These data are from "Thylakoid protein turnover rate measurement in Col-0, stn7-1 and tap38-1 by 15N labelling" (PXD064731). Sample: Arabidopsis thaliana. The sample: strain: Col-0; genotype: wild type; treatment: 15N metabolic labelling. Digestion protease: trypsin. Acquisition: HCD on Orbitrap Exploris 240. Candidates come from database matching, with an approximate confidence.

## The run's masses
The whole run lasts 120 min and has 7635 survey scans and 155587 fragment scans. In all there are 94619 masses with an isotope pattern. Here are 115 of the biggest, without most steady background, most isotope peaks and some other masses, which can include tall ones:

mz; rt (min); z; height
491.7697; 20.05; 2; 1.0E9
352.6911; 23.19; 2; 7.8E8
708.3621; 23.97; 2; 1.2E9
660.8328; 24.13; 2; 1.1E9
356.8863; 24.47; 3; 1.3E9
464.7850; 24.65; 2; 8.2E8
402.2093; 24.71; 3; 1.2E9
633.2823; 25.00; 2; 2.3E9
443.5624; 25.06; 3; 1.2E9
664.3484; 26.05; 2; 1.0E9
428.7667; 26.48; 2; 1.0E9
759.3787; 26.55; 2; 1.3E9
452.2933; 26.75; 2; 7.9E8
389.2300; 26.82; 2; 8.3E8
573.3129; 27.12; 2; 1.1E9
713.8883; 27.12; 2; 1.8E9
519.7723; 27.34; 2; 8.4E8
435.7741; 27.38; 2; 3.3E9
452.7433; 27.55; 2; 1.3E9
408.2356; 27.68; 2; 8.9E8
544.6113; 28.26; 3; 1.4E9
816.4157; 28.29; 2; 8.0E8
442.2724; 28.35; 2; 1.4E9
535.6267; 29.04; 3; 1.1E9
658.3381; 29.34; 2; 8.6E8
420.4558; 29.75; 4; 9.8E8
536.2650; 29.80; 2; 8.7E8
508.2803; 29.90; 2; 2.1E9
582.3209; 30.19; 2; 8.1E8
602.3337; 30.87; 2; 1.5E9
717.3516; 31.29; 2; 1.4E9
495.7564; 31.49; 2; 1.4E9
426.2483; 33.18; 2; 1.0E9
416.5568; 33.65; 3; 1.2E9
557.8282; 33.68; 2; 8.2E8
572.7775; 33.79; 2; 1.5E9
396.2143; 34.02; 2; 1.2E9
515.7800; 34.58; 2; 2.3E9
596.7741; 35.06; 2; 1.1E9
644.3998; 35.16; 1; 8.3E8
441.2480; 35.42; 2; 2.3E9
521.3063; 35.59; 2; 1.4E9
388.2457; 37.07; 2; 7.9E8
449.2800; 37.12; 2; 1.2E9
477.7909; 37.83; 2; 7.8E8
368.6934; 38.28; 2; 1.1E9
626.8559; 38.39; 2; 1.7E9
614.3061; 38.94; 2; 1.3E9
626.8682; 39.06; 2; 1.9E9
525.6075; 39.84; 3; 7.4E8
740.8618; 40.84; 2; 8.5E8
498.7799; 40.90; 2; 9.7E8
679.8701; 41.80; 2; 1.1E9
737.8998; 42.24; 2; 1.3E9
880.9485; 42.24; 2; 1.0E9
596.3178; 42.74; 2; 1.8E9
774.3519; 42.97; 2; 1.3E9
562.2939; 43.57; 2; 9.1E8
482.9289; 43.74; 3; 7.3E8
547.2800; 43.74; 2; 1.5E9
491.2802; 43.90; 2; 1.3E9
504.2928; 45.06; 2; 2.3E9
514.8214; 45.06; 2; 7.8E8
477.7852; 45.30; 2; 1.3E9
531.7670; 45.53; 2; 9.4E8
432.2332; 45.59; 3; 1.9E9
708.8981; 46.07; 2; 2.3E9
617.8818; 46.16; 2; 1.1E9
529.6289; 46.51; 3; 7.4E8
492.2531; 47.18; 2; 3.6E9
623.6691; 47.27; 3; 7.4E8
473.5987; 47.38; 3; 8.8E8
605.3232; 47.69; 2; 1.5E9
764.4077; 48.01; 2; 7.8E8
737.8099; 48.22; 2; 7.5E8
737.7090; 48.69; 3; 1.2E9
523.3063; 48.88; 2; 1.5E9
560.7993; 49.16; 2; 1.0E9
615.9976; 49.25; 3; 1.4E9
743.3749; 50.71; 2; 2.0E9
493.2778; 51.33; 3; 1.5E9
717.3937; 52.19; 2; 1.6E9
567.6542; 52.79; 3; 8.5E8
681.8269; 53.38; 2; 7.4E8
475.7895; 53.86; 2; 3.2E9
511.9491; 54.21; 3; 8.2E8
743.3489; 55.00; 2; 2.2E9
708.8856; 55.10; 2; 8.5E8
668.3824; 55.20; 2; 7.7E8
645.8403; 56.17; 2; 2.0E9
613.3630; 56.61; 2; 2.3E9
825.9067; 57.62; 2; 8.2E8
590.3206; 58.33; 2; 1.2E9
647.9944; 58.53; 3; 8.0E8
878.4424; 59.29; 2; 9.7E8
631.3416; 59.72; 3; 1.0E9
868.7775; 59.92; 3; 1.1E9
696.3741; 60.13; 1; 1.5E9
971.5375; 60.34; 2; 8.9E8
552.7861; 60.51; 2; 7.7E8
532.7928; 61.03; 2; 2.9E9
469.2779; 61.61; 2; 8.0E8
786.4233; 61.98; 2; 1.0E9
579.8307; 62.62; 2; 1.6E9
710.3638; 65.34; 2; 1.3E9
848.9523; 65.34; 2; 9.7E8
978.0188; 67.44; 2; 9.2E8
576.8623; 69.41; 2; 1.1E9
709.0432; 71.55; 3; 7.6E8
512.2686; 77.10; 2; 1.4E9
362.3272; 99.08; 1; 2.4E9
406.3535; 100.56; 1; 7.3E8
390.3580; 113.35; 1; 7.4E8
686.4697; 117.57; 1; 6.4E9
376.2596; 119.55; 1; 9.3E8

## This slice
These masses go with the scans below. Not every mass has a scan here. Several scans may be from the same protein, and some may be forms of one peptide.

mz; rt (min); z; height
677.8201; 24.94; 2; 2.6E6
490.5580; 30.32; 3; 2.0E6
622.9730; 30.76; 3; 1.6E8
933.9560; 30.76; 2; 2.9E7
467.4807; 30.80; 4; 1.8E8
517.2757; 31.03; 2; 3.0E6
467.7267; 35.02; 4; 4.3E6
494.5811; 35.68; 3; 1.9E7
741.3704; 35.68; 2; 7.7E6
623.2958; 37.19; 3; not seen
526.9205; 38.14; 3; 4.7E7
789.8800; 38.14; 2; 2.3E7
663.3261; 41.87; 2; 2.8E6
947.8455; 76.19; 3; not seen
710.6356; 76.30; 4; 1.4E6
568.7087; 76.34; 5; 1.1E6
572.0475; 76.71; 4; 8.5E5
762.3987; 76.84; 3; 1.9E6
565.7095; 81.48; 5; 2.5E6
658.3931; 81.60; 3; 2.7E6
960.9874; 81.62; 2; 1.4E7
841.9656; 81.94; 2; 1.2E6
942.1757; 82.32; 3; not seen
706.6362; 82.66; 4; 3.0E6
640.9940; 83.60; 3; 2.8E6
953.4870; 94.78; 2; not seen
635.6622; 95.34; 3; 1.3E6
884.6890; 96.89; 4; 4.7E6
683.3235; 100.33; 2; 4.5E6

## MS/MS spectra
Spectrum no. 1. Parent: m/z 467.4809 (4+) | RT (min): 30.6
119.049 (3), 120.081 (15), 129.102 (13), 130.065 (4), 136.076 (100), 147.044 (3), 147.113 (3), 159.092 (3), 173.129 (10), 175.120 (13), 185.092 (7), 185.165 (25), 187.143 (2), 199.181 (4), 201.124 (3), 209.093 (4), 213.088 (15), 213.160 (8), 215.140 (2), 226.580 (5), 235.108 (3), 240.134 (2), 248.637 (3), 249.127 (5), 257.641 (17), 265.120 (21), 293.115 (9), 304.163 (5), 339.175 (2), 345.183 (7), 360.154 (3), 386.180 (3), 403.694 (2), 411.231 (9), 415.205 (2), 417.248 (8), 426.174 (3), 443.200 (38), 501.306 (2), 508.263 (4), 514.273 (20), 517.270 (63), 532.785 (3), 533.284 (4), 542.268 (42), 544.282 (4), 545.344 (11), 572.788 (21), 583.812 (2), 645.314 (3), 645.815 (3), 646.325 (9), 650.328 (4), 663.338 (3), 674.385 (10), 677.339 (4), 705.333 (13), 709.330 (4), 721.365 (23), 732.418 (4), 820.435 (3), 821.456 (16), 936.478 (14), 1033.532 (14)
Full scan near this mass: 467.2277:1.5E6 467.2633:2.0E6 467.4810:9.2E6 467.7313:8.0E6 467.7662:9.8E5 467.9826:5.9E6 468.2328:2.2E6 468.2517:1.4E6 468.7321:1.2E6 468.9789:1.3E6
Rank 1: NRDGVYEPDFEKLER - confident
From: Chlorophyll a-b binding protein, chloroplastic (AN1_LOCUS1714, A0A654EA44)
Assignments:
120.081	imm F
136.076	imm Y
175.120	y1
185.092	PD-CO internal
213.088	PD internal
265.120	YE-CO internal
293.115	YE internal
304.163	y2
345.183	y8^3
360.154	PDF internal
386.180	b3
411.231	y6^2
415.205	a4
417.248	y3
426.174	b4-NH3
443.200	b4
508.263	y8-H2O^2
514.273	a5
517.270	y8^2
542.268	b5
545.344	y4
572.788	y9-H2O^2
674.385	y5
677.339	a6
705.333	b6
821.456	y6
936.478	y7
1033.532	y8

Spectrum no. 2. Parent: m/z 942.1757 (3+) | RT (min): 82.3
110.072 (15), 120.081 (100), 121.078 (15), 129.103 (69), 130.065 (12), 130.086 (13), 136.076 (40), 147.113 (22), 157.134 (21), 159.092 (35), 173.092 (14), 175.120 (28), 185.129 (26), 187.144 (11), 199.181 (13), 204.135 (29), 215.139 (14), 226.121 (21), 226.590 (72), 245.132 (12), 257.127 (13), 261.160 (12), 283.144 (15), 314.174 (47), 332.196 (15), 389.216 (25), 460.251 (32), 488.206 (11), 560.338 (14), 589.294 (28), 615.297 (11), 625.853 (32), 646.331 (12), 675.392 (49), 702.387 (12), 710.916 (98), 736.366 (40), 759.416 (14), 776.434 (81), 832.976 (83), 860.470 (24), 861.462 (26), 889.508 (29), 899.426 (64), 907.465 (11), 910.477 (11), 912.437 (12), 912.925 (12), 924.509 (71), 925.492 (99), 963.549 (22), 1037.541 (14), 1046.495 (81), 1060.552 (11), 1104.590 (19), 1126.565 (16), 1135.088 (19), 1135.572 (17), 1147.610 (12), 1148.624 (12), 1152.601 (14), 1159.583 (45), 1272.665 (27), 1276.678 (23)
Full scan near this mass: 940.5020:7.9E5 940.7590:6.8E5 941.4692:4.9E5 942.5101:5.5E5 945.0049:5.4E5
Rank 1: LAEIKHSRLAMVAMLIFYFEAGQGK at M+1 - confident
From: Chlorophyll a-b binding protein, chloroplastic (AN1_LOCUS1714, A0A654EA44)
Assignments:
110.072	imm H
120.081	imm F
129.103	y1-H2O
130.086	y1-NH3
136.076	imm Y
147.113	y1
157.134	a2
185.129	b2
204.135	y2
245.132	ML internal
257.127	AGQ internal
261.160	IF internal
314.174	b3
332.196	y3
389.216	y4
460.251	y5
560.338	b10^2
589.294	y6
625.853	b11^2
675.392	b12^2
702.387	b13-NH3^2
710.916	b13^2
736.366	y7
776.434	b14^2
832.976	b15^2
889.508	b16^2
899.426	y8
1046.495	y9
1126.565	y20-NH3^2
1135.088	y20^2
1159.583	y10
1272.665	y11

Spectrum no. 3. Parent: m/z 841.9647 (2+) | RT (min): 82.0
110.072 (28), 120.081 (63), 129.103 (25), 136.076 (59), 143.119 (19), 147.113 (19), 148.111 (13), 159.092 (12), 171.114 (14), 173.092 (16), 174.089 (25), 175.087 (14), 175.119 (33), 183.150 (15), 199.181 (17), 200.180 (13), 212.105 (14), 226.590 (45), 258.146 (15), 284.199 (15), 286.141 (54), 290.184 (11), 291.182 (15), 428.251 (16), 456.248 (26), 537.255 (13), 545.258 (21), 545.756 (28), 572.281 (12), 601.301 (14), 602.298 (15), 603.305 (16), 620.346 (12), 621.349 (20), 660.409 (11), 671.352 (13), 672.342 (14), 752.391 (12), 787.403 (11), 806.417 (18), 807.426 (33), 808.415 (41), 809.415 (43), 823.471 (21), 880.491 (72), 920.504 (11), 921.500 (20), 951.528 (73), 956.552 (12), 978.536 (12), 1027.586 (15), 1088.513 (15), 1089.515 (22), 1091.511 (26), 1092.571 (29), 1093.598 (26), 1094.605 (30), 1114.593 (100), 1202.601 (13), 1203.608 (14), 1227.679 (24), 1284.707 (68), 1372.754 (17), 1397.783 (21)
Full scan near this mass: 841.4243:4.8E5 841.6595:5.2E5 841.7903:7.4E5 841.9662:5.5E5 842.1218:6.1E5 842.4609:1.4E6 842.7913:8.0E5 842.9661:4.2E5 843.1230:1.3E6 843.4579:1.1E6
Rank 1: DGILGLYAGYSATLLR - confident
From: Protein MITOFERRINLIKE 1, chloroplastic (MFL1, Q9FHX2)
Assignments:
136.076	imm Y
175.119	y1
258.146	a3
284.199	GIL internal
286.141	b3
428.251	a5
456.248	b5
660.409	y6
823.471	y7
880.491	y8
951.528	y9
1114.593	y10
1227.679	y11
1284.707	y12
1397.783	y13

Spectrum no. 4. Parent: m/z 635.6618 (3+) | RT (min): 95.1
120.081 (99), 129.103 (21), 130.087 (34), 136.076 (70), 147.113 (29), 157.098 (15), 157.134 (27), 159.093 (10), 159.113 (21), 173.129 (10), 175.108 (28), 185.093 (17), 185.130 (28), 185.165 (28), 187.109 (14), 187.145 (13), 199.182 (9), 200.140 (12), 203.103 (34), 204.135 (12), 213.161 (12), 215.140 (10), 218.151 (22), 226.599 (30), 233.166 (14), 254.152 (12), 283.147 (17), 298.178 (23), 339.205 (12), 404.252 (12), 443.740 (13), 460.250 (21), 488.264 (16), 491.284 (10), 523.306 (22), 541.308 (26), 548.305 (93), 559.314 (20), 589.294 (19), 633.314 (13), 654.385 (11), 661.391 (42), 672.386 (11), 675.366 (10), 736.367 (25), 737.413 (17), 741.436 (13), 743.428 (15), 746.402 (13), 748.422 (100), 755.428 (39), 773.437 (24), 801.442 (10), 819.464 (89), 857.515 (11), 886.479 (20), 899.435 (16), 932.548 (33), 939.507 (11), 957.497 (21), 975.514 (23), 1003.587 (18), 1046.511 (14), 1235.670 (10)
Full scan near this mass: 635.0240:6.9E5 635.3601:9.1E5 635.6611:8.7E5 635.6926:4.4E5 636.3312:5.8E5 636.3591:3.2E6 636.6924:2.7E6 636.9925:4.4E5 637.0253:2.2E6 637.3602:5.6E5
Rank 1: LAMVAM(ox)LIFYFEAGQGK - tentative; or LAM(ox)VAMLIFYFEAGQGK - doubtful
These differ only in where the modification sits.
From: Chlorophyll a-b binding protein, chloroplastic (AN1_LOCUS1714, A0A654EA44)
Assignments, taking the likeliest candidate:
120.081	imm F
129.103	y1-H2O
130.087	y1-NH3
136.076	imm Y
147.113	y1
157.134	a2
185.130	b2
187.109	y2-NH3
204.135	y2
460.250	y5
589.294	y6
633.314	b6
736.367	y7
746.402	b7
899.435	y8
1046.511	y9

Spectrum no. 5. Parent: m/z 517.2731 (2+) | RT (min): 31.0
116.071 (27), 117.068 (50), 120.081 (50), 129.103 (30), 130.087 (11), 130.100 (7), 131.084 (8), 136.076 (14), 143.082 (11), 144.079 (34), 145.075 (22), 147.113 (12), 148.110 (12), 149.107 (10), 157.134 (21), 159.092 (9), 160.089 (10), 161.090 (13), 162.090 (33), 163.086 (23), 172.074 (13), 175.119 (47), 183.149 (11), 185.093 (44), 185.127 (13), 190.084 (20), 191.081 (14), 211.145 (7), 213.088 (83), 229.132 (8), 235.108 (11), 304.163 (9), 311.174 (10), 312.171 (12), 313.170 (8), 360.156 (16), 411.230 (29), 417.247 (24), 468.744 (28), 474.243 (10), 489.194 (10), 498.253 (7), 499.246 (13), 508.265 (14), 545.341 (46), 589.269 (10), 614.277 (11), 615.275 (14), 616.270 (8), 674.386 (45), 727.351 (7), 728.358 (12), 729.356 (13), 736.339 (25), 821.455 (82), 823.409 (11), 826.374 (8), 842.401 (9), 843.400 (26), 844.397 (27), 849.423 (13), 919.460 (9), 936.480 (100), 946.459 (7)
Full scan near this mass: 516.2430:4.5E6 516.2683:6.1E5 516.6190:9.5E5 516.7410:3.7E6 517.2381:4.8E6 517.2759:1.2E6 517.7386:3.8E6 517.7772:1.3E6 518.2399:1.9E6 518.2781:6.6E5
Relative to scan 1, this peptide measures about 833.36 Da lighter. Recurring here: that scan's y1, y2, y3, y4, y5, y6, y6^2 and y7.
Rank 1: PDFEKLER - confident
From: Chlorophyll a-b binding protein, chloroplastic (AN1_LOCUS1714, A0A654EA44)
Assignments:
120.081	imm F
175.119	y1
185.093	a2
213.088	b2
304.163	y2
360.156	b3
411.230	y6^2
417.247	y3
468.744	y7^2
489.194	b4
508.265	prec-H2O^2
545.341	y4
674.386	y5
821.455	y6
842.401	b7-NH3
919.460	y7-NH3
936.480	y7

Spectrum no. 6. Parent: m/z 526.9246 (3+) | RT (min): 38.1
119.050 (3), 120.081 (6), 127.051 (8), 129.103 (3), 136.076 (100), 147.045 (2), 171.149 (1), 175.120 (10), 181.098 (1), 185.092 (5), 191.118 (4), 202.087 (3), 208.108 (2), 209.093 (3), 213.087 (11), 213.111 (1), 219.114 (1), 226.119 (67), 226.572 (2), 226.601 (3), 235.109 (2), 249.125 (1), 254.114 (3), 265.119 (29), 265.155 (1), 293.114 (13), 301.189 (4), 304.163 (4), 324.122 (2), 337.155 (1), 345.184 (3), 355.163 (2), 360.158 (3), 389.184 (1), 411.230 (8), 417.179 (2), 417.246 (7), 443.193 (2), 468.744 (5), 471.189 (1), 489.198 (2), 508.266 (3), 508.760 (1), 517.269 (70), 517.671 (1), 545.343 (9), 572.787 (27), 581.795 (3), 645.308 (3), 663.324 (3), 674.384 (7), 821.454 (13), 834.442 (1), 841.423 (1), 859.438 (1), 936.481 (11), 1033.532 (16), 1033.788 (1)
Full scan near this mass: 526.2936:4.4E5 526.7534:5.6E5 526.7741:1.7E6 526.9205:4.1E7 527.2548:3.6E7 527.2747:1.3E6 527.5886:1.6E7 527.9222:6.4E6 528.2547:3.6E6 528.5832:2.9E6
Against scan 1, this peptide measures about 288.14 Da lighter. Recurring here: that scan's y3, y4, y5, y6, y6^2, y7, y8 and y8^2. Moved by the same mass: scan 1's b6 to 417.179 (b4 here).
Rank 1: D(-h2o)GVYEPDFEKLER - fairly confident
From: Chlorophyll a-b binding protein, chloroplastic (AN1_LOCUS1714, A0A654EA44)
Assignments:
120.081	imm F
127.051	a2
136.076	imm Y
175.120	y1
185.092	PD-CO internal
213.087	PD internal
226.119	a3
254.114	b3
265.119	YE-CO internal
293.114	YE internal
304.163	y2
360.158	PDF internal
389.184	a4
411.230	y6^2
417.179	b4
417.246	y3
468.744	y7^2
489.198	EPDF internal
508.266	y8-H2O^2
508.760	y8-NH3^2
517.269	y8^2
545.343	y4
572.787	y9-H2O^2
581.795	y9^2
663.324	y10^2
674.384	y5
821.454	y6
936.481	y7
1033.532	y8

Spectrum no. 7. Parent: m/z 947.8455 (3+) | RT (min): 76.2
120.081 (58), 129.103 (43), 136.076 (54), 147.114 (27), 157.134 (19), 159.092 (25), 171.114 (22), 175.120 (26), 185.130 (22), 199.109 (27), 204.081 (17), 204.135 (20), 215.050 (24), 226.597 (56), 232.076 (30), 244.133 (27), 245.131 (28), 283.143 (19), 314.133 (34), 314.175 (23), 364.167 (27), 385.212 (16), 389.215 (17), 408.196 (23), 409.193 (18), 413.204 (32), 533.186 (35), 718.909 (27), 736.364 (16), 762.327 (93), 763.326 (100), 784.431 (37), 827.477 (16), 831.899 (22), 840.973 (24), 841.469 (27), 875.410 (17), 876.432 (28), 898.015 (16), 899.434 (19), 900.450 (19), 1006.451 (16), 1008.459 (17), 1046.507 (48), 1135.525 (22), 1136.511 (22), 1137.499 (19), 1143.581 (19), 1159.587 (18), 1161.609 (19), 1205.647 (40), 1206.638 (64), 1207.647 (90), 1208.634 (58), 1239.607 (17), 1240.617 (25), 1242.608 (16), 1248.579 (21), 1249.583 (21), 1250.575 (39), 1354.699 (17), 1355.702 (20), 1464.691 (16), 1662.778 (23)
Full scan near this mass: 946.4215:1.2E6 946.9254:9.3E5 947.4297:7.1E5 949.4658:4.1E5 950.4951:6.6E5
Rank 1: LAEIKHSRLAM(ox)VAMLIFYFEAGQGK at M+2 - fairly confident
From: Chlorophyll a-b binding protein, chloroplastic (AN1_LOCUS1714, A0A654EA44)
Assignments:
120.081	imm F
129.103	y1-H2O
136.076	imm Y
147.114	y1
157.134	a2
185.130	b2
204.135	y2
314.175	b3
389.215	y4
718.909	b13^2
736.364	y7
784.431	b14^2
840.973	b15^2
841.469	b15^2 M+1
899.434	y8
1046.507	y9
1159.587	y10
1354.699	y24-H2O^2

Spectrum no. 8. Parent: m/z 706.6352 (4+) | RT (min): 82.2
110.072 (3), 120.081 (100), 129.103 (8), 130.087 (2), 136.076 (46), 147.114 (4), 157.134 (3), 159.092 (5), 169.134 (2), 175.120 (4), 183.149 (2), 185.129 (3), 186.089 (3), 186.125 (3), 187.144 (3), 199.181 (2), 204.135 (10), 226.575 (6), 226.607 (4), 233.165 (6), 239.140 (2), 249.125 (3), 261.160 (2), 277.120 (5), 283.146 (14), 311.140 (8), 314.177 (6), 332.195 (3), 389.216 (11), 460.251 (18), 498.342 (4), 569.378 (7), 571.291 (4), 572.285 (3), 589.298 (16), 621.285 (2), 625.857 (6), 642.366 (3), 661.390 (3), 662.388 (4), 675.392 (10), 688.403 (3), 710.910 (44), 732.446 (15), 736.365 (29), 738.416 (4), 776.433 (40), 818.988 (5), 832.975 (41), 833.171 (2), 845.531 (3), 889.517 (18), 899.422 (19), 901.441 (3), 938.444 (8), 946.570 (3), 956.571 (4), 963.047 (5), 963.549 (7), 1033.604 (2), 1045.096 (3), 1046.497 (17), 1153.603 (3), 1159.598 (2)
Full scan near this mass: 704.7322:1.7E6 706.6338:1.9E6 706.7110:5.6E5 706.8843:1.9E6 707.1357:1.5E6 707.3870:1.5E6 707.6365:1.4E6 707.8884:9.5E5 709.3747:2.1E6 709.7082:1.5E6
Rank 1: LAEIKHSRLAMVAMLIFYFEAGQGK - confident
From: Chlorophyll a-b binding protein, chloroplastic (AN1_LOCUS1714, A0A654EA44)
Assignments:
110.072	imm H
120.081	imm F
129.103	y1-H2O
130.087	y1-NH3
136.076	imm Y
147.114	y1
157.134	a2
185.129	b2
186.089	GQ internal
186.125	y2-H2O
204.135	y2
233.165	IF-CO internal
249.125	FE-CO internal
261.160	IF internal
277.120	FE internal
283.146	FY-CO internal
311.140	FY internal
332.195	y3
389.216	y4
460.251	y5
571.291	y6-H2O
589.298	y6
625.857	b11^2
642.366	b17^3
675.392	b12^2
710.910	b13^2
736.365	y7
776.433	b14^2
832.975	b15^2
889.517	b16^2
899.422	y8
963.047	b17^2
963.549	b17^2 M+1
1046.497	y9
1159.598	y10

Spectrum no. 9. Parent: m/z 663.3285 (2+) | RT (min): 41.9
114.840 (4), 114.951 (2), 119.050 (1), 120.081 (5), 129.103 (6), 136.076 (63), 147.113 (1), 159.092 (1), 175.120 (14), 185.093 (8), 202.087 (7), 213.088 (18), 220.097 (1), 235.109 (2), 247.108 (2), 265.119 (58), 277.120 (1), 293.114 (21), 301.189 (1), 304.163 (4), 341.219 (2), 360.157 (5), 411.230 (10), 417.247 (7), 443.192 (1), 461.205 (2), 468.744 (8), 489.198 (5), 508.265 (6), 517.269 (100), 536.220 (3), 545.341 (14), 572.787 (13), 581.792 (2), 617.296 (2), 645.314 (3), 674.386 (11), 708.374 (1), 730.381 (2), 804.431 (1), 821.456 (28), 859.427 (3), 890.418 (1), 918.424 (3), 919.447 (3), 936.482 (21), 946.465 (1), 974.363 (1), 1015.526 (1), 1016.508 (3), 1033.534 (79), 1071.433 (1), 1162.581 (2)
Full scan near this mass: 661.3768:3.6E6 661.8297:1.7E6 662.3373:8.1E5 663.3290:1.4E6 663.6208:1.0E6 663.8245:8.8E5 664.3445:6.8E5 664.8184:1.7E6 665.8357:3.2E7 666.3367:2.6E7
Against scan 5, this peptide measures about 292.11 Da heavier. Recurring here: scan 5's y2, y3, y4, y5, y6, y6^2, y7 and y7^2.
Rank 1: YEPDFEKLER - confident
From: Chlorophyll a-b binding protein, chloroplastic (AN1_LOCUS1714, A0A654EA44)
Assignments:
120.081	imm F
136.076	imm Y
175.120	y1
185.093	PD-CO internal
213.088	PD internal
265.119	a2
277.120	FE internal
293.114	b2
304.163	y2
360.157	PDF internal
411.230	y6^2
417.247	y3
468.744	y7^2
489.198	EPDF internal
508.265	y8-H2O^2
517.269	y8^2
545.341	y4
572.787	y9-H2O^2
581.792	y9^2
617.296	PDFEK internal
674.386	y5
730.381	PDFEKL internal
804.431	y6-NH3
821.456	y6
919.447	y7-NH3
936.482	y7
1015.526	y8-H2O
1016.508	y8-NH3
1033.534	y8
1162.581	y9

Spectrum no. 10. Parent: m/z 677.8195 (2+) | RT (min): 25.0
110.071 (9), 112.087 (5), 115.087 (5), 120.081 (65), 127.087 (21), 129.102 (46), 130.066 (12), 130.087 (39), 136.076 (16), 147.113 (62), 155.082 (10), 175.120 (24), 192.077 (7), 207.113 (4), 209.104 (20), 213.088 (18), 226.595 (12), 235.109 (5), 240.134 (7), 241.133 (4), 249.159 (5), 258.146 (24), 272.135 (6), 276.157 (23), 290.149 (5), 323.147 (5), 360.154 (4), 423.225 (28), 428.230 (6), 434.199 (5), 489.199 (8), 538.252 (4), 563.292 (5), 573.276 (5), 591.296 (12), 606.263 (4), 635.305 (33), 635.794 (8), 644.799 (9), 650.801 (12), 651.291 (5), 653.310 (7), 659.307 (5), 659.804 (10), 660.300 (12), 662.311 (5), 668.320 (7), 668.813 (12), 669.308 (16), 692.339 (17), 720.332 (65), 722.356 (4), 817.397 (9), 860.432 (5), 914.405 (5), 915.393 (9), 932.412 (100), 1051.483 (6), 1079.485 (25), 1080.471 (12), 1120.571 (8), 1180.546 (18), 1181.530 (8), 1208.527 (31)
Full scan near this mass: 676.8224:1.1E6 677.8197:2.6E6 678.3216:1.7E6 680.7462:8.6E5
Rank 1: RDGVYEPDFEK - confident
From: Chlorophyll a-b binding protein, chloroplastic (AN1_LOCUS1714, A0A654EA44)
Assignments:
112.087	imm R-NH3
120.081	imm F
129.102	y1-H2O
130.087	y1-NH3
136.076	imm Y
147.113	y1
213.088	PD internal
258.146	y2-H2O
272.135	b2
276.157	y2
360.154	PDF internal
423.225	y3
428.230	b4
489.199	EPDF internal
538.252	y4
563.292	a5
573.276	b5-H2O
591.296	b5
635.305	y5
668.813	prec-H2O^2
669.308	prec-NH3^2
692.339	a6
720.332	b6
817.397	b7
914.405	b8-H2O
915.393	b8-NH3
932.412	b8
1051.483	a9
1079.485	b9
1208.527	b10

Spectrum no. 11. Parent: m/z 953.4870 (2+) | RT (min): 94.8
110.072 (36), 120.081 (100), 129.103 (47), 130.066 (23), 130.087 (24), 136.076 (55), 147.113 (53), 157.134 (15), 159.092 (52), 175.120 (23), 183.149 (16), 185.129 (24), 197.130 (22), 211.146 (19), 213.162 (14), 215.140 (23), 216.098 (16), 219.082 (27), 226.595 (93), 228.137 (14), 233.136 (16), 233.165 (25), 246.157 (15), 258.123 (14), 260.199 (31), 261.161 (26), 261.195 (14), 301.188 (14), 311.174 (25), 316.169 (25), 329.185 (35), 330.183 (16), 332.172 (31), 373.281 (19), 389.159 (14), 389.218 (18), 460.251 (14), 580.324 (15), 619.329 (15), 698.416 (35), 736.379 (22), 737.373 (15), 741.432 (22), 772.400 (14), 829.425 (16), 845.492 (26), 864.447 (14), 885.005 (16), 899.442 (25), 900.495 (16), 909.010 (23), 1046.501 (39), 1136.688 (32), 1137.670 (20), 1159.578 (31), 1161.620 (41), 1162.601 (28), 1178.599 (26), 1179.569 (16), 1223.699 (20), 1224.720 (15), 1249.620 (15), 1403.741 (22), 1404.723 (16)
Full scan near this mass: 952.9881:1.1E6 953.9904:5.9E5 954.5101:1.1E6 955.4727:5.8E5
Rank 1: LAMVAM(ox)LIFYFEAGQGK at M+1 - fairly confident
From: Chlorophyll a-b binding protein, chloroplastic (AN1_LOCUS1714, A0A654EA44)
Assignments:
120.081	imm F
129.103	y1-H2O
130.087	y1-NH3
136.076	imm Y
147.113	y1
157.134	a2
185.129	b2
316.169	b3
389.218	y4
460.251	y5
899.442	y8
1046.501	y9
1159.578	y10

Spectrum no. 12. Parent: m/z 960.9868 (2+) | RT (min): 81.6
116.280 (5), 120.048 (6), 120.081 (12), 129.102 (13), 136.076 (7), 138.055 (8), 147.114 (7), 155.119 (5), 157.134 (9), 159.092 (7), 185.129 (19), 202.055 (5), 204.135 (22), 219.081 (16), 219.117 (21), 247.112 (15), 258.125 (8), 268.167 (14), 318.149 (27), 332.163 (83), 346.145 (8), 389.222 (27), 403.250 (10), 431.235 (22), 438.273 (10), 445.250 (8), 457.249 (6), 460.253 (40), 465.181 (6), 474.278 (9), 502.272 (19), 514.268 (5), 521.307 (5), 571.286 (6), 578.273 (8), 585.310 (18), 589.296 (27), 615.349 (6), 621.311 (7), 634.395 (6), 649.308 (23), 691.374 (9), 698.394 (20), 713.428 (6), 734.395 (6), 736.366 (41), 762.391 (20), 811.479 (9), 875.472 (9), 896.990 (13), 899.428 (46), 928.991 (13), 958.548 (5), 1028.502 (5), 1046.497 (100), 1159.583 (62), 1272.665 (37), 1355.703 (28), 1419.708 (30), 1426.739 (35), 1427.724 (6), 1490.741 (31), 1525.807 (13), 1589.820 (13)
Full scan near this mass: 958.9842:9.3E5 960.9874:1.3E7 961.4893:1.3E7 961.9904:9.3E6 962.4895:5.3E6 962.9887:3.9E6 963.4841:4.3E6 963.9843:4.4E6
Relative to scan 8, the neutral mass is about 902.55 Da lighter. Shared peaks include scan 8's y1, y2, y5, y6, y7, y8, y9 and y10.
Rank 1: LAM(ox)VAM(ox)LIFYFEAGQGK - confident
From: Chlorophyll a-b binding protein, chloroplastic (AN1_LOCUS1714, A0A654EA44)
Assignments:
120.081	imm F
129.102	y1-H2O
136.076	imm Y
147.114	y1
157.134	a2
185.129	b2
204.135	y2
219.081	AM(ox) internal
219.117	M(ox)V-CO internal
247.112	M(ox)V internal
268.167	b3-CH4SO
318.149	AM(ox)V internal
332.163	b3
431.235	b4
438.273	b5-CH4SO
445.250	AM(ox)LI internal
460.253	y5
474.278	a5
502.272	b5
571.286	y6-H2O
585.310	b6-CH4SO
589.296	y6
621.311	a6
649.308	b6
698.394	b7-CH4SO
734.395	a7
736.366	y7
762.391	b7
811.479	b8-CH4SO
875.472	b8
899.428	y8
928.991	prec-CH4SO^2
958.548	b9-CH4SO
1046.497	y9
1159.583	y10
1272.665	y11
1355.703	y12-CH4SO
1419.708	y12
1426.739	y13-CH4SO
1490.741	y13
1525.807	y14-CH4SO
1589.820	y14

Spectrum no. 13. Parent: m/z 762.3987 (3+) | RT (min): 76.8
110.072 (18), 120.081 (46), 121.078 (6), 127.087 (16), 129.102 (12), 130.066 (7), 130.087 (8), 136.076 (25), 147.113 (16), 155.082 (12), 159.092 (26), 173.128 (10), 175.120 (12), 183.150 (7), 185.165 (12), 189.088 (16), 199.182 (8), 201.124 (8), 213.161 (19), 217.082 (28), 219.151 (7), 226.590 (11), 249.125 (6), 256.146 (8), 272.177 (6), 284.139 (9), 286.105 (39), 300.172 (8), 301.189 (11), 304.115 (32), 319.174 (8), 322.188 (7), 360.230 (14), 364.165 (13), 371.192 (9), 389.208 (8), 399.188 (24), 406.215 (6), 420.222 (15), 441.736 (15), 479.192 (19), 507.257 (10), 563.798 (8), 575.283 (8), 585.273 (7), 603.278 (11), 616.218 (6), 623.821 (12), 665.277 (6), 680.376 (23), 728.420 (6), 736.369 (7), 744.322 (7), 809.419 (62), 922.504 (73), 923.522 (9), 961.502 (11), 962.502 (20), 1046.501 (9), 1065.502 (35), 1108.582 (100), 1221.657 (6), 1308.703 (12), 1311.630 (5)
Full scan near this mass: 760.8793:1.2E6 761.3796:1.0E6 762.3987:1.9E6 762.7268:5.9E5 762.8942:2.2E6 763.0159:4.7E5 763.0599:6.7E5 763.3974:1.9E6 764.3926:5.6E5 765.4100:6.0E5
Compared with scan 12, the neutral mass is about 364.22 Da heavier. Shared peaks include scan 12's y1, y7 and y9.
Rank 1: HSRLAM(ox)VAMLIFYFEAGQGK - fairly confident
From: Chlorophyll a-b binding protein, chloroplastic (AN1_LOCUS1714, A0A654EA44)
Assignments:
110.072	imm H
120.081	imm F
129.102	y1-H2O
130.087	y1-NH3
136.076	imm Y
147.113	y1
406.215	b7^2
441.736	b8^2
507.257	b9^2
563.798	b10^2
736.369	y7
1046.501	y9
1108.582	b10-H2O
1221.657	b11-H2O
Further peaks fit a co-eluting peptide: SESIWIEFITGSR (2+), giving y1 175.120, b2 217.082, b3 304.115, y3 319.174, y4 420.222, b5 603.278, y6 680.376, y7 809.419, y8 922.504, y11 1308.703

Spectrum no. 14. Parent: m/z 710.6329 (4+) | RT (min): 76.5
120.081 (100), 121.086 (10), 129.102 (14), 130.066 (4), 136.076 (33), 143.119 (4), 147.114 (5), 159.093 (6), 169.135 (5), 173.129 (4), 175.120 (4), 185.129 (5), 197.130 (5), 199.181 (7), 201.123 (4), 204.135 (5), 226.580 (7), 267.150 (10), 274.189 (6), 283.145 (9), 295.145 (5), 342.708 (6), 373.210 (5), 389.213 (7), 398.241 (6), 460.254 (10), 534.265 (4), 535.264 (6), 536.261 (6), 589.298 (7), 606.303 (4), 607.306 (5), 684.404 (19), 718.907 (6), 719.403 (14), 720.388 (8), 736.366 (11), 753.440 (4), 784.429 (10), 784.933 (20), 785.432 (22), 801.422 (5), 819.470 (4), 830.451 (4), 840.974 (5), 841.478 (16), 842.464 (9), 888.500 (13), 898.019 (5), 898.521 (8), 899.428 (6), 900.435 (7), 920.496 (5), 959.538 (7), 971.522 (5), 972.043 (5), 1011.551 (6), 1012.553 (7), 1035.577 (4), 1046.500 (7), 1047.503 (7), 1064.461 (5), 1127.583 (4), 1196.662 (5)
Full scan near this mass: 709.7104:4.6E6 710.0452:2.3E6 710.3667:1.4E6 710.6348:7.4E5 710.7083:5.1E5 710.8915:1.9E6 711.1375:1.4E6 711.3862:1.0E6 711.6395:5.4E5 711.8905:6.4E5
Compared with scan 8, this peptide measures about 15.99 Da heavier. The peaks in common include scan 8's y1, y2, y4, y5, y6, y7, y8 and y9. Moved by the same mass, divided by the ion's charge: scan 8's b13^2 to 718.907, b14^2 to 784.429, b15^2 to 840.974.
Rank 1: LAEIKHSRLAM(ox)VAMLIFYFEAGQGK - fairly confident; or LAEIKHSRLAMVAM(ox)LIFYFEAGQGK - doubtful
These differ only in where the modification sits.
From: Chlorophyll a-b binding protein, chloroplastic (AN1_LOCUS1714, A0A654EA44)
Assignments, taking the likeliest candidate:
120.081	imm F
121.086	imm F M+1
129.102	y1-H2O
136.076	imm Y
147.114	y1
185.129	b2
204.135	y2
389.213	y4
460.254	y5
589.298	y6
718.907	b13^2
736.366	y7
784.429	b14^2
840.974	b15^2
888.500	b16-H2O^2
899.428	y8
900.435	y8 M+1
1046.500	y9
1047.503	y9 M+1

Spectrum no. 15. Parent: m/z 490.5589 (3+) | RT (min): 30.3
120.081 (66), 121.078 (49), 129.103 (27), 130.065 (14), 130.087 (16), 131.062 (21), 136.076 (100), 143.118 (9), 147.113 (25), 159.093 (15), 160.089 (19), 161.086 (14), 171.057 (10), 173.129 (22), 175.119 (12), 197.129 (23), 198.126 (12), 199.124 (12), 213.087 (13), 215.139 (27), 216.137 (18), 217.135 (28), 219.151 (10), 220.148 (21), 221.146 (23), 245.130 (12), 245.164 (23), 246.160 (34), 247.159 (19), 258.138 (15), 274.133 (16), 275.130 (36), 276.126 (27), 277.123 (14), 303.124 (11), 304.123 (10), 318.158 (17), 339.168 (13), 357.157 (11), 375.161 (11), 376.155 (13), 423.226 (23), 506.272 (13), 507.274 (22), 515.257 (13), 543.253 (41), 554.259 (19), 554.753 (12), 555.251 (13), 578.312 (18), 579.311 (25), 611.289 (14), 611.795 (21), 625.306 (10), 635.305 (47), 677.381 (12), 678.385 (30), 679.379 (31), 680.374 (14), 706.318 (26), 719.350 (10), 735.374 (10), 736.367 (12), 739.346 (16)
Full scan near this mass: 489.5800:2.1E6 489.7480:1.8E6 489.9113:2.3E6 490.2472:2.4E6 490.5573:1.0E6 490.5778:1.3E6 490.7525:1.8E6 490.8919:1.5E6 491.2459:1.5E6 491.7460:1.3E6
Relative to scan 10, the neutral mass is about 115.03 Da heavier. Recurring here: that scan's y1, y3 and y5. Shifted by that mass: that scan's b4 to 543.253 (b5 here), b5 to 706.318 (b6 here).
Rank 1: N(deam)RDGVYEPDFEK - leaning
From: Chlorophyll a-b binding protein, chloroplastic (AN1_LOCUS1714, A0A654EA44), if the peptide is right
Assignments:
120.081	imm F
129.103	y1-H2O
130.087	y1-NH3
136.076	imm Y
147.113	y1
318.158	y5^2
423.226	y3
515.257	a5
543.253	b5
635.305	y5
706.318	b6

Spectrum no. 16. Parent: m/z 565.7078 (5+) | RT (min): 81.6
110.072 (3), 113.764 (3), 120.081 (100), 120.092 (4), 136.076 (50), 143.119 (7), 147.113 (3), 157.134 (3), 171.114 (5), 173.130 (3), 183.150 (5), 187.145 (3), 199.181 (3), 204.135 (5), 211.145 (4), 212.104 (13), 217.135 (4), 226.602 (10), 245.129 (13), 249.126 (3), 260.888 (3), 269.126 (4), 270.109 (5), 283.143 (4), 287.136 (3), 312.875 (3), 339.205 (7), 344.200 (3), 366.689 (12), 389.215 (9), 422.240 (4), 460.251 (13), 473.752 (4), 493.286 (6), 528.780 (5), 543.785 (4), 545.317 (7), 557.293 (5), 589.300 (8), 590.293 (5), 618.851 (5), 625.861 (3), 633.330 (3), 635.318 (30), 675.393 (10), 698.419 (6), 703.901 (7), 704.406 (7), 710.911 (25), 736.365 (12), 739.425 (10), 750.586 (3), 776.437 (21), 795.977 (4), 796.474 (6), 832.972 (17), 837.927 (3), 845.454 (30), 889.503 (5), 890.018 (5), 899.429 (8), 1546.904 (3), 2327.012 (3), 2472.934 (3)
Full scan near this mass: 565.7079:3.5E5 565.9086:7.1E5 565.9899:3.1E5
Rank 1: LAEIKHSRLAMVAMLIFYFEAGQGK at M+1 - confident
From: Chlorophyll a-b binding protein, chloroplastic (AN1_LOCUS1714, A0A654EA44)
Assignments:
110.072	imm H
120.081	imm F
136.076	imm Y
143.119	VA-CO internal
147.113	y1
157.134	a2
171.114	VA internal
204.135	y2
389.215	y4
460.251	y5
589.300	y6
625.861	b11^2
675.393	b12^2
710.911	b13^2
736.365	y7
776.437	b14^2
832.972	b15^2
899.429	y8

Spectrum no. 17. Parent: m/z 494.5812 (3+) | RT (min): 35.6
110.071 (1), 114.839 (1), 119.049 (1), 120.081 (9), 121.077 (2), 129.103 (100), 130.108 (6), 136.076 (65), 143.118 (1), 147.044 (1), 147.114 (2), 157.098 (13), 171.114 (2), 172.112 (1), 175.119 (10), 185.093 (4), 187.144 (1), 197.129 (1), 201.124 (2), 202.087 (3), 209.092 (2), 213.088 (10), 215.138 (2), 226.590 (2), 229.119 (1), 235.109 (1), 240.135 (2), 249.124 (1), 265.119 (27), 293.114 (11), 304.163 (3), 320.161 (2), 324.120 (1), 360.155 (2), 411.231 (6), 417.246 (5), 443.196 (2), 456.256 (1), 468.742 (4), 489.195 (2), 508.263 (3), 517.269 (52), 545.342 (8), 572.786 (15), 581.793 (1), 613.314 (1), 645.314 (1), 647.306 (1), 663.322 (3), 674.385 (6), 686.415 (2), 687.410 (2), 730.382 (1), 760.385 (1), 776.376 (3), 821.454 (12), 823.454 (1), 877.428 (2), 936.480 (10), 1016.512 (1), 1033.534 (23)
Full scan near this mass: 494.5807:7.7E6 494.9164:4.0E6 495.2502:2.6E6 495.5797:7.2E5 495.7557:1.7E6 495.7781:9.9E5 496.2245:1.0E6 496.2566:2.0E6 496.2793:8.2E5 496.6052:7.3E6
Against scan 9, this peptide measures about 156.08 Da heavier. Shared peaks include that scan's y5, y6, y6^2, y7, y7^2, y8, y8^2 and y9^2.
Rank 1: GVYEPDFEKLER - confident
From: Chlorophyll a-b binding protein, chloroplastic (AN1_LOCUS1714, A0A654EA44)
Assignments:
120.081	imm F
129.103	a2
130.108	a2 M+1
136.076	imm Y
157.098	b2
175.119	y1
185.093	PD-CO internal
213.088	PD internal
265.119	YE-CO internal
293.114	YE internal
304.163	y2
320.161	b3
360.155	PDF internal
411.231	y6^2
417.246	y3
468.742	y7^2
508.263	y8-H2O^2
517.269	y8^2
545.342	y4
572.786	y9-H2O^2
581.793	y9^2
645.314	b11-H2O^2
663.322	y10^2
674.385	y5
730.382	PDFEKL internal
821.454	y6
936.480	y7
1016.512	y8-NH3
1033.534	y8

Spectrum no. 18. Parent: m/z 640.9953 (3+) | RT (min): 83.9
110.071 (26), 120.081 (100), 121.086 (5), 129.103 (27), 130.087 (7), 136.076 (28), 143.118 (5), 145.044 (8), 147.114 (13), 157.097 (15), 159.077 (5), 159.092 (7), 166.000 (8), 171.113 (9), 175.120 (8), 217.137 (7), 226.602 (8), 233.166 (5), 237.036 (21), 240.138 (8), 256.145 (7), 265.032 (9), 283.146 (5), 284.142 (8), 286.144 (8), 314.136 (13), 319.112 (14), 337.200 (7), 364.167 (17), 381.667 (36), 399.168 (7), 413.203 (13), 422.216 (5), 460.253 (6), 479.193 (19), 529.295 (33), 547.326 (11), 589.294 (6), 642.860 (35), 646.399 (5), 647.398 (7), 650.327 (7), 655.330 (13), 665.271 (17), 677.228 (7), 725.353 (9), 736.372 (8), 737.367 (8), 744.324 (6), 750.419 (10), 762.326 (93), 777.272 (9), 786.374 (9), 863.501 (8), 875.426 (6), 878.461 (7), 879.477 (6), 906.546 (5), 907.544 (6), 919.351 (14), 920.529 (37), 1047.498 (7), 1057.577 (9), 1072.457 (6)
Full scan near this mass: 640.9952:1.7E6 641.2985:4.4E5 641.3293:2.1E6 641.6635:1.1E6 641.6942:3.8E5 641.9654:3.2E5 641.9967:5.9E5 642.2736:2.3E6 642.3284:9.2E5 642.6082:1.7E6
Same neutral mass as scan 12, in a different charge state, but 2 min later. The peaks in common include scan 12's y1, y5, y6 and y7.
Rank 1: LAM(ox)VAM(ox)LIFYFEAGQGK - fairly confident
From: Chlorophyll a-b binding protein, chloroplastic (AN1_LOCUS1714, A0A654EA44)
Assignments:
120.081	imm F
121.086	imm F M+1
129.103	y1-H2O
130.087	y1-NH3
136.076	imm Y
147.114	y1
286.144	y6-H2O^2
460.253	y5
589.294	y6
736.372	y7
737.367	y13-NH3^2

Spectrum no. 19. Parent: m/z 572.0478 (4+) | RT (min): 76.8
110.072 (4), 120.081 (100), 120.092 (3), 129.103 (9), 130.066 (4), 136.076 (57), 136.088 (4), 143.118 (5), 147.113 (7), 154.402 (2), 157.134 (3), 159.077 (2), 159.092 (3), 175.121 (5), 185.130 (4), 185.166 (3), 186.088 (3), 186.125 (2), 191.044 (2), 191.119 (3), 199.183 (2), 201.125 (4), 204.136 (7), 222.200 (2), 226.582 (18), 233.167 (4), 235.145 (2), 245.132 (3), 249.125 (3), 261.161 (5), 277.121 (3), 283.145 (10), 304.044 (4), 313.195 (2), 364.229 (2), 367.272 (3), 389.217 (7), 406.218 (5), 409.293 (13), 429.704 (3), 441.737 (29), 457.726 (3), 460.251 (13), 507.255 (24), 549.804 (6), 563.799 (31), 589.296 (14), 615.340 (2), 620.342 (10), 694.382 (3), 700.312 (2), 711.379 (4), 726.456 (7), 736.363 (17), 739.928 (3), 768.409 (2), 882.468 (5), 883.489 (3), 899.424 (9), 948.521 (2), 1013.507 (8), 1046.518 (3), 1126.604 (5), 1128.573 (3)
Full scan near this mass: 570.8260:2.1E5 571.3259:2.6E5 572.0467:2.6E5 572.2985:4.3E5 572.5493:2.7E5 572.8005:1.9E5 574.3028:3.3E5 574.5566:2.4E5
Same neutral mass as scan 13, in a different charge state and at about the same time. The peaks in common include that scan's b7^2, b8^2, b9^2, b10^2, y1 and y7.
Rank 1: HSRLAM(ox)VAMLIFYFEAGQGK - confident
From: Chlorophyll a-b binding protein, chloroplastic (AN1_LOCUS1714, A0A654EA44)
Assignments:
110.072	imm H
120.081	imm F
129.103	y1-H2O
136.076	imm Y
147.113	y1
157.134	LA-CO internal
185.130	LA internal
186.088	GQ internal
186.125	y2-H2O
204.136	y2
233.167	IF-CO internal
245.132	ML internal
249.125	FE-CO internal
261.161	IF internal
277.121	FE internal
389.217	y4
406.218	b7^2
441.737	b8^2
460.251	y5
507.255	b9^2
563.799	b10^2
589.296	y6
620.342	b11^2
736.363	y7
882.468	b8
899.424	y8
1013.507	b9
1126.604	b10

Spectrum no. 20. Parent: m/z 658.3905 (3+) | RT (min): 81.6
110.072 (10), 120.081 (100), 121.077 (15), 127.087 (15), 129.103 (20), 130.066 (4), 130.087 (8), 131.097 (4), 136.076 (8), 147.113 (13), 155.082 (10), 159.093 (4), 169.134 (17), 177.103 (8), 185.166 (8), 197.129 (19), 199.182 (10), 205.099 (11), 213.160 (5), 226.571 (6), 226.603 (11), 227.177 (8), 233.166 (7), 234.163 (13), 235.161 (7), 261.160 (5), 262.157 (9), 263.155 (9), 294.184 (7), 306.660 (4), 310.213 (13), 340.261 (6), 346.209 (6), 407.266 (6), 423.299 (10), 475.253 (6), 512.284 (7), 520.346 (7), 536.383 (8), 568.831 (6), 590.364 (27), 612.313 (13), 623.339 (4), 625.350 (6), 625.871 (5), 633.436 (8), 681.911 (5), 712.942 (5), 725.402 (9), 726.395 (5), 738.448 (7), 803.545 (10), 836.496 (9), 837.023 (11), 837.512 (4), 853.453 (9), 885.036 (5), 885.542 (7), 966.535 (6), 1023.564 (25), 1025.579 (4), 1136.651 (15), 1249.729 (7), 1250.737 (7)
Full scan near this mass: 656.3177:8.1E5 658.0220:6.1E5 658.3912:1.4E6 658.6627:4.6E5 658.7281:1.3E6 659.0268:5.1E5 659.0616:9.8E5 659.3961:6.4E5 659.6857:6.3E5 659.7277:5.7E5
Rank 1: FGPPVLLLLGLQLHEAQK - confident
From: hypothetical protein (At3g10405, A0A384LNT5)
Assignments:
110.072	imm H
120.081	imm F
127.087	GP-CO internal
129.103	y1-H2O
130.087	y1-NH3
147.113	y1
155.082	GP internal
169.134	PV-CO internal
177.103	a2
185.166	VL-CO internal
197.129	PV internal
199.182	LL-CO internal
205.099	b2
213.160	VL internal
227.177	LL internal
294.184	PPV internal
306.660	y5^2
310.213	PVL internal
340.261	LLL internal
346.209	y3
407.266	PPVL internal
423.299	PVLL internal
475.253	y4
512.284	y9^2
536.383	PVLLL internal
568.831	y10^2
590.364	y16^3
612.313	y5
633.436	PPVLLL internal
681.911	y12^2
725.402	y6
738.448	y13^2
837.512	b8
853.453	y7
885.036	y16^2
885.542	y16^2 M+1
966.535	y8
1023.564	y9
1136.651	y10
1249.729	y11
1250.737	y11 M+1

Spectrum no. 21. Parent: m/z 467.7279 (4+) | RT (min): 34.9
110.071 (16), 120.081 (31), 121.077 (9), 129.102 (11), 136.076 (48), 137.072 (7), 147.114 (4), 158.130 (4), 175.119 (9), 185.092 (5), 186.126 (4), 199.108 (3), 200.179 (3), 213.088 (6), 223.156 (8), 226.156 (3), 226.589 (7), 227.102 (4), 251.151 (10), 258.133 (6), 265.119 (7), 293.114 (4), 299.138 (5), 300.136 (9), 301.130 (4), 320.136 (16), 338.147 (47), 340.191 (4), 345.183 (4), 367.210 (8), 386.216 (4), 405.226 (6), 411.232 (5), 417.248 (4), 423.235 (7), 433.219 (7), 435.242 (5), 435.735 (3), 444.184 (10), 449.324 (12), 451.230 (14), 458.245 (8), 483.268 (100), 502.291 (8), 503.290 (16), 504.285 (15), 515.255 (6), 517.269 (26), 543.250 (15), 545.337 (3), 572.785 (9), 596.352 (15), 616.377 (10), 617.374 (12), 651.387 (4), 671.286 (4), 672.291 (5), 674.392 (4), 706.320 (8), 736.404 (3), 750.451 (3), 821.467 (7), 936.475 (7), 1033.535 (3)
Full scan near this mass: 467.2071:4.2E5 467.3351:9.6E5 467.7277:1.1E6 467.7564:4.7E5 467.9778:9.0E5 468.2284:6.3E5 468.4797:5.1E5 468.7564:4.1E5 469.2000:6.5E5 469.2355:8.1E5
Against scan 1, the neutral mass is about 0.99 Da heavier. Recurring here: that scan's y4, y5, y6, y6^2, y7, y8, y8^2 and y8^3. Moved by the same mass: scan 1's b4 to 444.184, b5 to 543.250, b6 to 706.320.
Rank 1: N(deam)RDGVYEPDFEKLER - fairly confident
From: Chlorophyll a-b binding protein, chloroplastic (AN1_LOCUS1714, A0A654EA44)
Assignments:
120.081	imm F
136.076	imm Y
175.119	y1
345.183	y8^3
411.232	y6^2
417.248	y3
444.184	b4
515.255	a5
517.269	y8^2
543.250	b5
545.337	y4
572.785	y9-H2O^2
674.392	y5
706.320	b6
821.467	y6
936.475	y7
1033.535	y8

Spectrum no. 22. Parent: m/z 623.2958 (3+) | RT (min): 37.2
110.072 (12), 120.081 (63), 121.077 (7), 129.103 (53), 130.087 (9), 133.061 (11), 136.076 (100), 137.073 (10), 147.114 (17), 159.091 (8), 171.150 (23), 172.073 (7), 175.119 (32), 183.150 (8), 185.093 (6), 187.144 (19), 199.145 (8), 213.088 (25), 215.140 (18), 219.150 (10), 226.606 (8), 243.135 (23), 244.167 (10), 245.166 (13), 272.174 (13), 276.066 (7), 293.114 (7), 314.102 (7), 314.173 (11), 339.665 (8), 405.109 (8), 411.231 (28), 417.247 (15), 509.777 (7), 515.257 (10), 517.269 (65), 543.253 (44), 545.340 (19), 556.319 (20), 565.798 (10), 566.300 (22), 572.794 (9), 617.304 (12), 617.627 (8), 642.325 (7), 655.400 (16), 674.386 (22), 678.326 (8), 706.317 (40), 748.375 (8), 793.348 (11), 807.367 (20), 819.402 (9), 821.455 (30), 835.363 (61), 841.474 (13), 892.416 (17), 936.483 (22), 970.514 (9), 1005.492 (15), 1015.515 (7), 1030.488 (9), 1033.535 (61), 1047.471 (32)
The same neutral mass as scan 21, in a different charge state, but 2 min later. Recurring here: that scan's y3, y4, y5, y6, y6^2, y7, y8 and y8^2.
Rank 1: N(deam)RDGVYEPDFEKLER - fairly confident
From: Chlorophyll a-b binding protein, chloroplastic (AN1_LOCUS1714, A0A654EA44)
Assignments:
120.081	imm F
136.076	imm Y
175.119	y1
185.093	PD-CO internal
213.088	PD internal
215.140	LE-CO internal
243.135	LE internal
293.114	YE internal
411.231	y6^2
417.247	y3
515.257	a5
517.269	y8^2
543.253	b5
545.340	y4
617.627	prec-NH3^3
674.386	y5
678.326	a6
706.317	b6
807.367	a7
821.455	y6
835.363	b7
936.483	y7
1015.515	y8-H2O
1033.535	y8

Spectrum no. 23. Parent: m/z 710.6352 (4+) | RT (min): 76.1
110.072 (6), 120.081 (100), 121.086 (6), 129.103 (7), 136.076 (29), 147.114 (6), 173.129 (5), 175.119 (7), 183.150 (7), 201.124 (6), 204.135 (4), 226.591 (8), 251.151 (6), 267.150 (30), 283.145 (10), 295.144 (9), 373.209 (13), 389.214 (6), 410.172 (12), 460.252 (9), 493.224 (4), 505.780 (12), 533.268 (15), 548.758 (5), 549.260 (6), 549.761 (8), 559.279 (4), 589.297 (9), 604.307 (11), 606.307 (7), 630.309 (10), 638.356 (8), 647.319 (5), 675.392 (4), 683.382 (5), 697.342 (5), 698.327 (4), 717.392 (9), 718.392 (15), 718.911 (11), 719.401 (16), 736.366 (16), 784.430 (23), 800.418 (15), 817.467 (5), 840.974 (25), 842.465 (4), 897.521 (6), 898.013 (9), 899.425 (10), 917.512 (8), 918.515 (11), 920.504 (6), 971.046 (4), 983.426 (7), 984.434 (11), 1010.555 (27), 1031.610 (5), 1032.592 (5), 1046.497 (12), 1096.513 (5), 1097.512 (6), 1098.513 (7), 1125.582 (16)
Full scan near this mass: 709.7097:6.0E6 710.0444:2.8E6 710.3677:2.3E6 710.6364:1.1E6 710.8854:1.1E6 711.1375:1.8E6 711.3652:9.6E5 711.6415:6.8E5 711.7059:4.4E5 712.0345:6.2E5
The same precursor as scan 14 and at about the same time. Shared peaks include that scan's y1, y2, y4, y5, y6, y7, y8 and y9.
Rank 1: LAEIKHSRLAM(ox)VAMLIFYFEAGQGK - fairly confident
From: Chlorophyll a-b binding protein, chloroplastic (AN1_LOCUS1714, A0A654EA44)
Assignments:
110.072	imm H
120.081	imm F
121.086	imm F M+1
129.103	y1-H2O
136.076	imm Y
147.114	y1
204.135	y2
389.214	y4
460.252	y5
589.297	y6
675.392	b6-NH3
683.382	b12^2
718.911	b13^2
736.366	y7
784.430	b14^2
840.974	b15^2
897.521	b16^2
899.425	y8
918.515	b8-NH3
971.046	b17^2
1031.610	b9-NH3
1046.497	y9
Further peaks fit a co-eluting peptide: HLSDPFGNNLLTVIAGTAER (3+), giving y1 175.119, b2 251.151, y5 533.268, y6 604.307, y7 717.392, y9 917.512

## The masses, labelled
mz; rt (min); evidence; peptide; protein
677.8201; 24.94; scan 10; RDGVYEPDFEK; Chlorophyll a-b binding protein, chloroplastic (A0A654EA44)
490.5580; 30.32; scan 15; N(deam)RDGVYEPDFEK (uncertain); Chlorophyll a-b binding protein, chloroplastic (A0A654EA44), if the peptide is right
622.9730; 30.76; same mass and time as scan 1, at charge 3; NRDGVYEPDFEKLER; Chlorophyll a-b binding protein, chloroplastic (A0A654EA44)
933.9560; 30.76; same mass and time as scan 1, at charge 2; NRDGVYEPDFEKLER; Chlorophyll a-b binding protein, chloroplastic (A0A654EA44)
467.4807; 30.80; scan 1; NRDGVYEPDFEKLER; Chlorophyll a-b binding protein, chloroplastic (A0A654EA44)
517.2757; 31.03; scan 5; PDFEKLER; Chlorophyll a-b binding protein, chloroplastic (A0A654EA44)
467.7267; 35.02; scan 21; N(deam)RDGVYEPDFEKLER; Chlorophyll a-b binding protein, chloroplastic (A0A654EA44)
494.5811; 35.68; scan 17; GVYEPDFEKLER; Chlorophyll a-b binding protein, chloroplastic (A0A654EA44)
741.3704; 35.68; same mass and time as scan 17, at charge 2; GVYEPDFEKLER; Chlorophyll a-b binding protein, chloroplastic (A0A654EA44)
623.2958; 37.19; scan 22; N(deam)RDGVYEPDFEKLER; Chlorophyll a-b binding protein, chloroplastic (A0A654EA44)
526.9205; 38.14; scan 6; D(-h2o)GVYEPDFEKLER; Chlorophyll a-b binding protein, chloroplastic (A0A654EA44)
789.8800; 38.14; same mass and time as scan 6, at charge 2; D(-h2o)GVYEPDFEKLER; Chlorophyll a-b binding protein, chloroplastic (A0A654EA44)
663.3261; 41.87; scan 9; YEPDFEKLER; Chlorophyll a-b binding protein, chloroplastic (A0A654EA44)
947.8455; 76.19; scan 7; LAEIKHSRLAM(ox)VAMLIFYFEAGQGK at M+2; Chlorophyll a-b binding protein, chloroplastic (A0A654EA44)
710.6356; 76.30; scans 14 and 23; LAEIKHSRLAM(ox)VAMLIFYFEAGQGK; Chlorophyll a-b binding protein, chloroplastic (A0A654EA44)
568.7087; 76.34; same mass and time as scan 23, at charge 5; LAEIKHSRLAM(ox)VAMLIFYFEAGQGK; Chlorophyll a-b binding protein, chloroplastic (A0A654EA44)
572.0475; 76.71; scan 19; HSRLAM(ox)VAMLIFYFEAGQGK; Chlorophyll a-b binding protein, chloroplastic (A0A654EA44)
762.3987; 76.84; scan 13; HSRLAM(ox)VAMLIFYFEAGQGK; Chlorophyll a-b binding protein, chloroplastic (A0A654EA44)
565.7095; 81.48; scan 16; LAEIKHSRLAMVAMLIFYFEAGQGK at M+1; Chlorophyll a-b binding protein, chloroplastic (A0A654EA44)
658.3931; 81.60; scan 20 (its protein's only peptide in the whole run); FGPPVLLLLGLQLHEAQK; hypothetical protein (A0A384LNT5) (rests on one peptide)
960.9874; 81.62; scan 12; LAM(ox)VAM(ox)LIFYFEAGQGK; Chlorophyll a-b binding protein, chloroplastic (A0A654EA44)
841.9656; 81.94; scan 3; DGILGLYAGYSATLLR; MFL1
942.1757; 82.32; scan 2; LAEIKHSRLAMVAMLIFYFEAGQGK at M+1; Chlorophyll a-b binding protein, chloroplastic (A0A654EA44)
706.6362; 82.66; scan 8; LAEIKHSRLAMVAMLIFYFEAGQGK; Chlorophyll a-b binding protein, chloroplastic (A0A654EA44)
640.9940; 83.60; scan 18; LAM(ox)VAM(ox)LIFYFEAGQGK; Chlorophyll a-b binding protein, chloroplastic (A0A654EA44)
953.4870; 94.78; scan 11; LAMVAM(ox)LIFYFEAGQGK at M+1; Chlorophyll a-b binding protein, chloroplastic (A0A654EA44)
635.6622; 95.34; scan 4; LAMVAM(ox)LIFYFEAGQGK (site uncertain); Chlorophyll a-b binding protein, chloroplastic (A0A654EA44)
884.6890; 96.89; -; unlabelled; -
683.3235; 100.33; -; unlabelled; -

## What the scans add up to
- Scans 1, 2, 4, 5, 6, 7, 8, 9, 10, 11, 12, 13, 14, 16, 17, 18, 19, 21, 22 and 23: 9 peptides of Chlorophyll a-b binding protein, chloroplastic (AN1_LOCUS1714, A0A654EA44). These scans cover residues 209-223 and 226-250 of its 258 residues. Scan 15 may belong here too.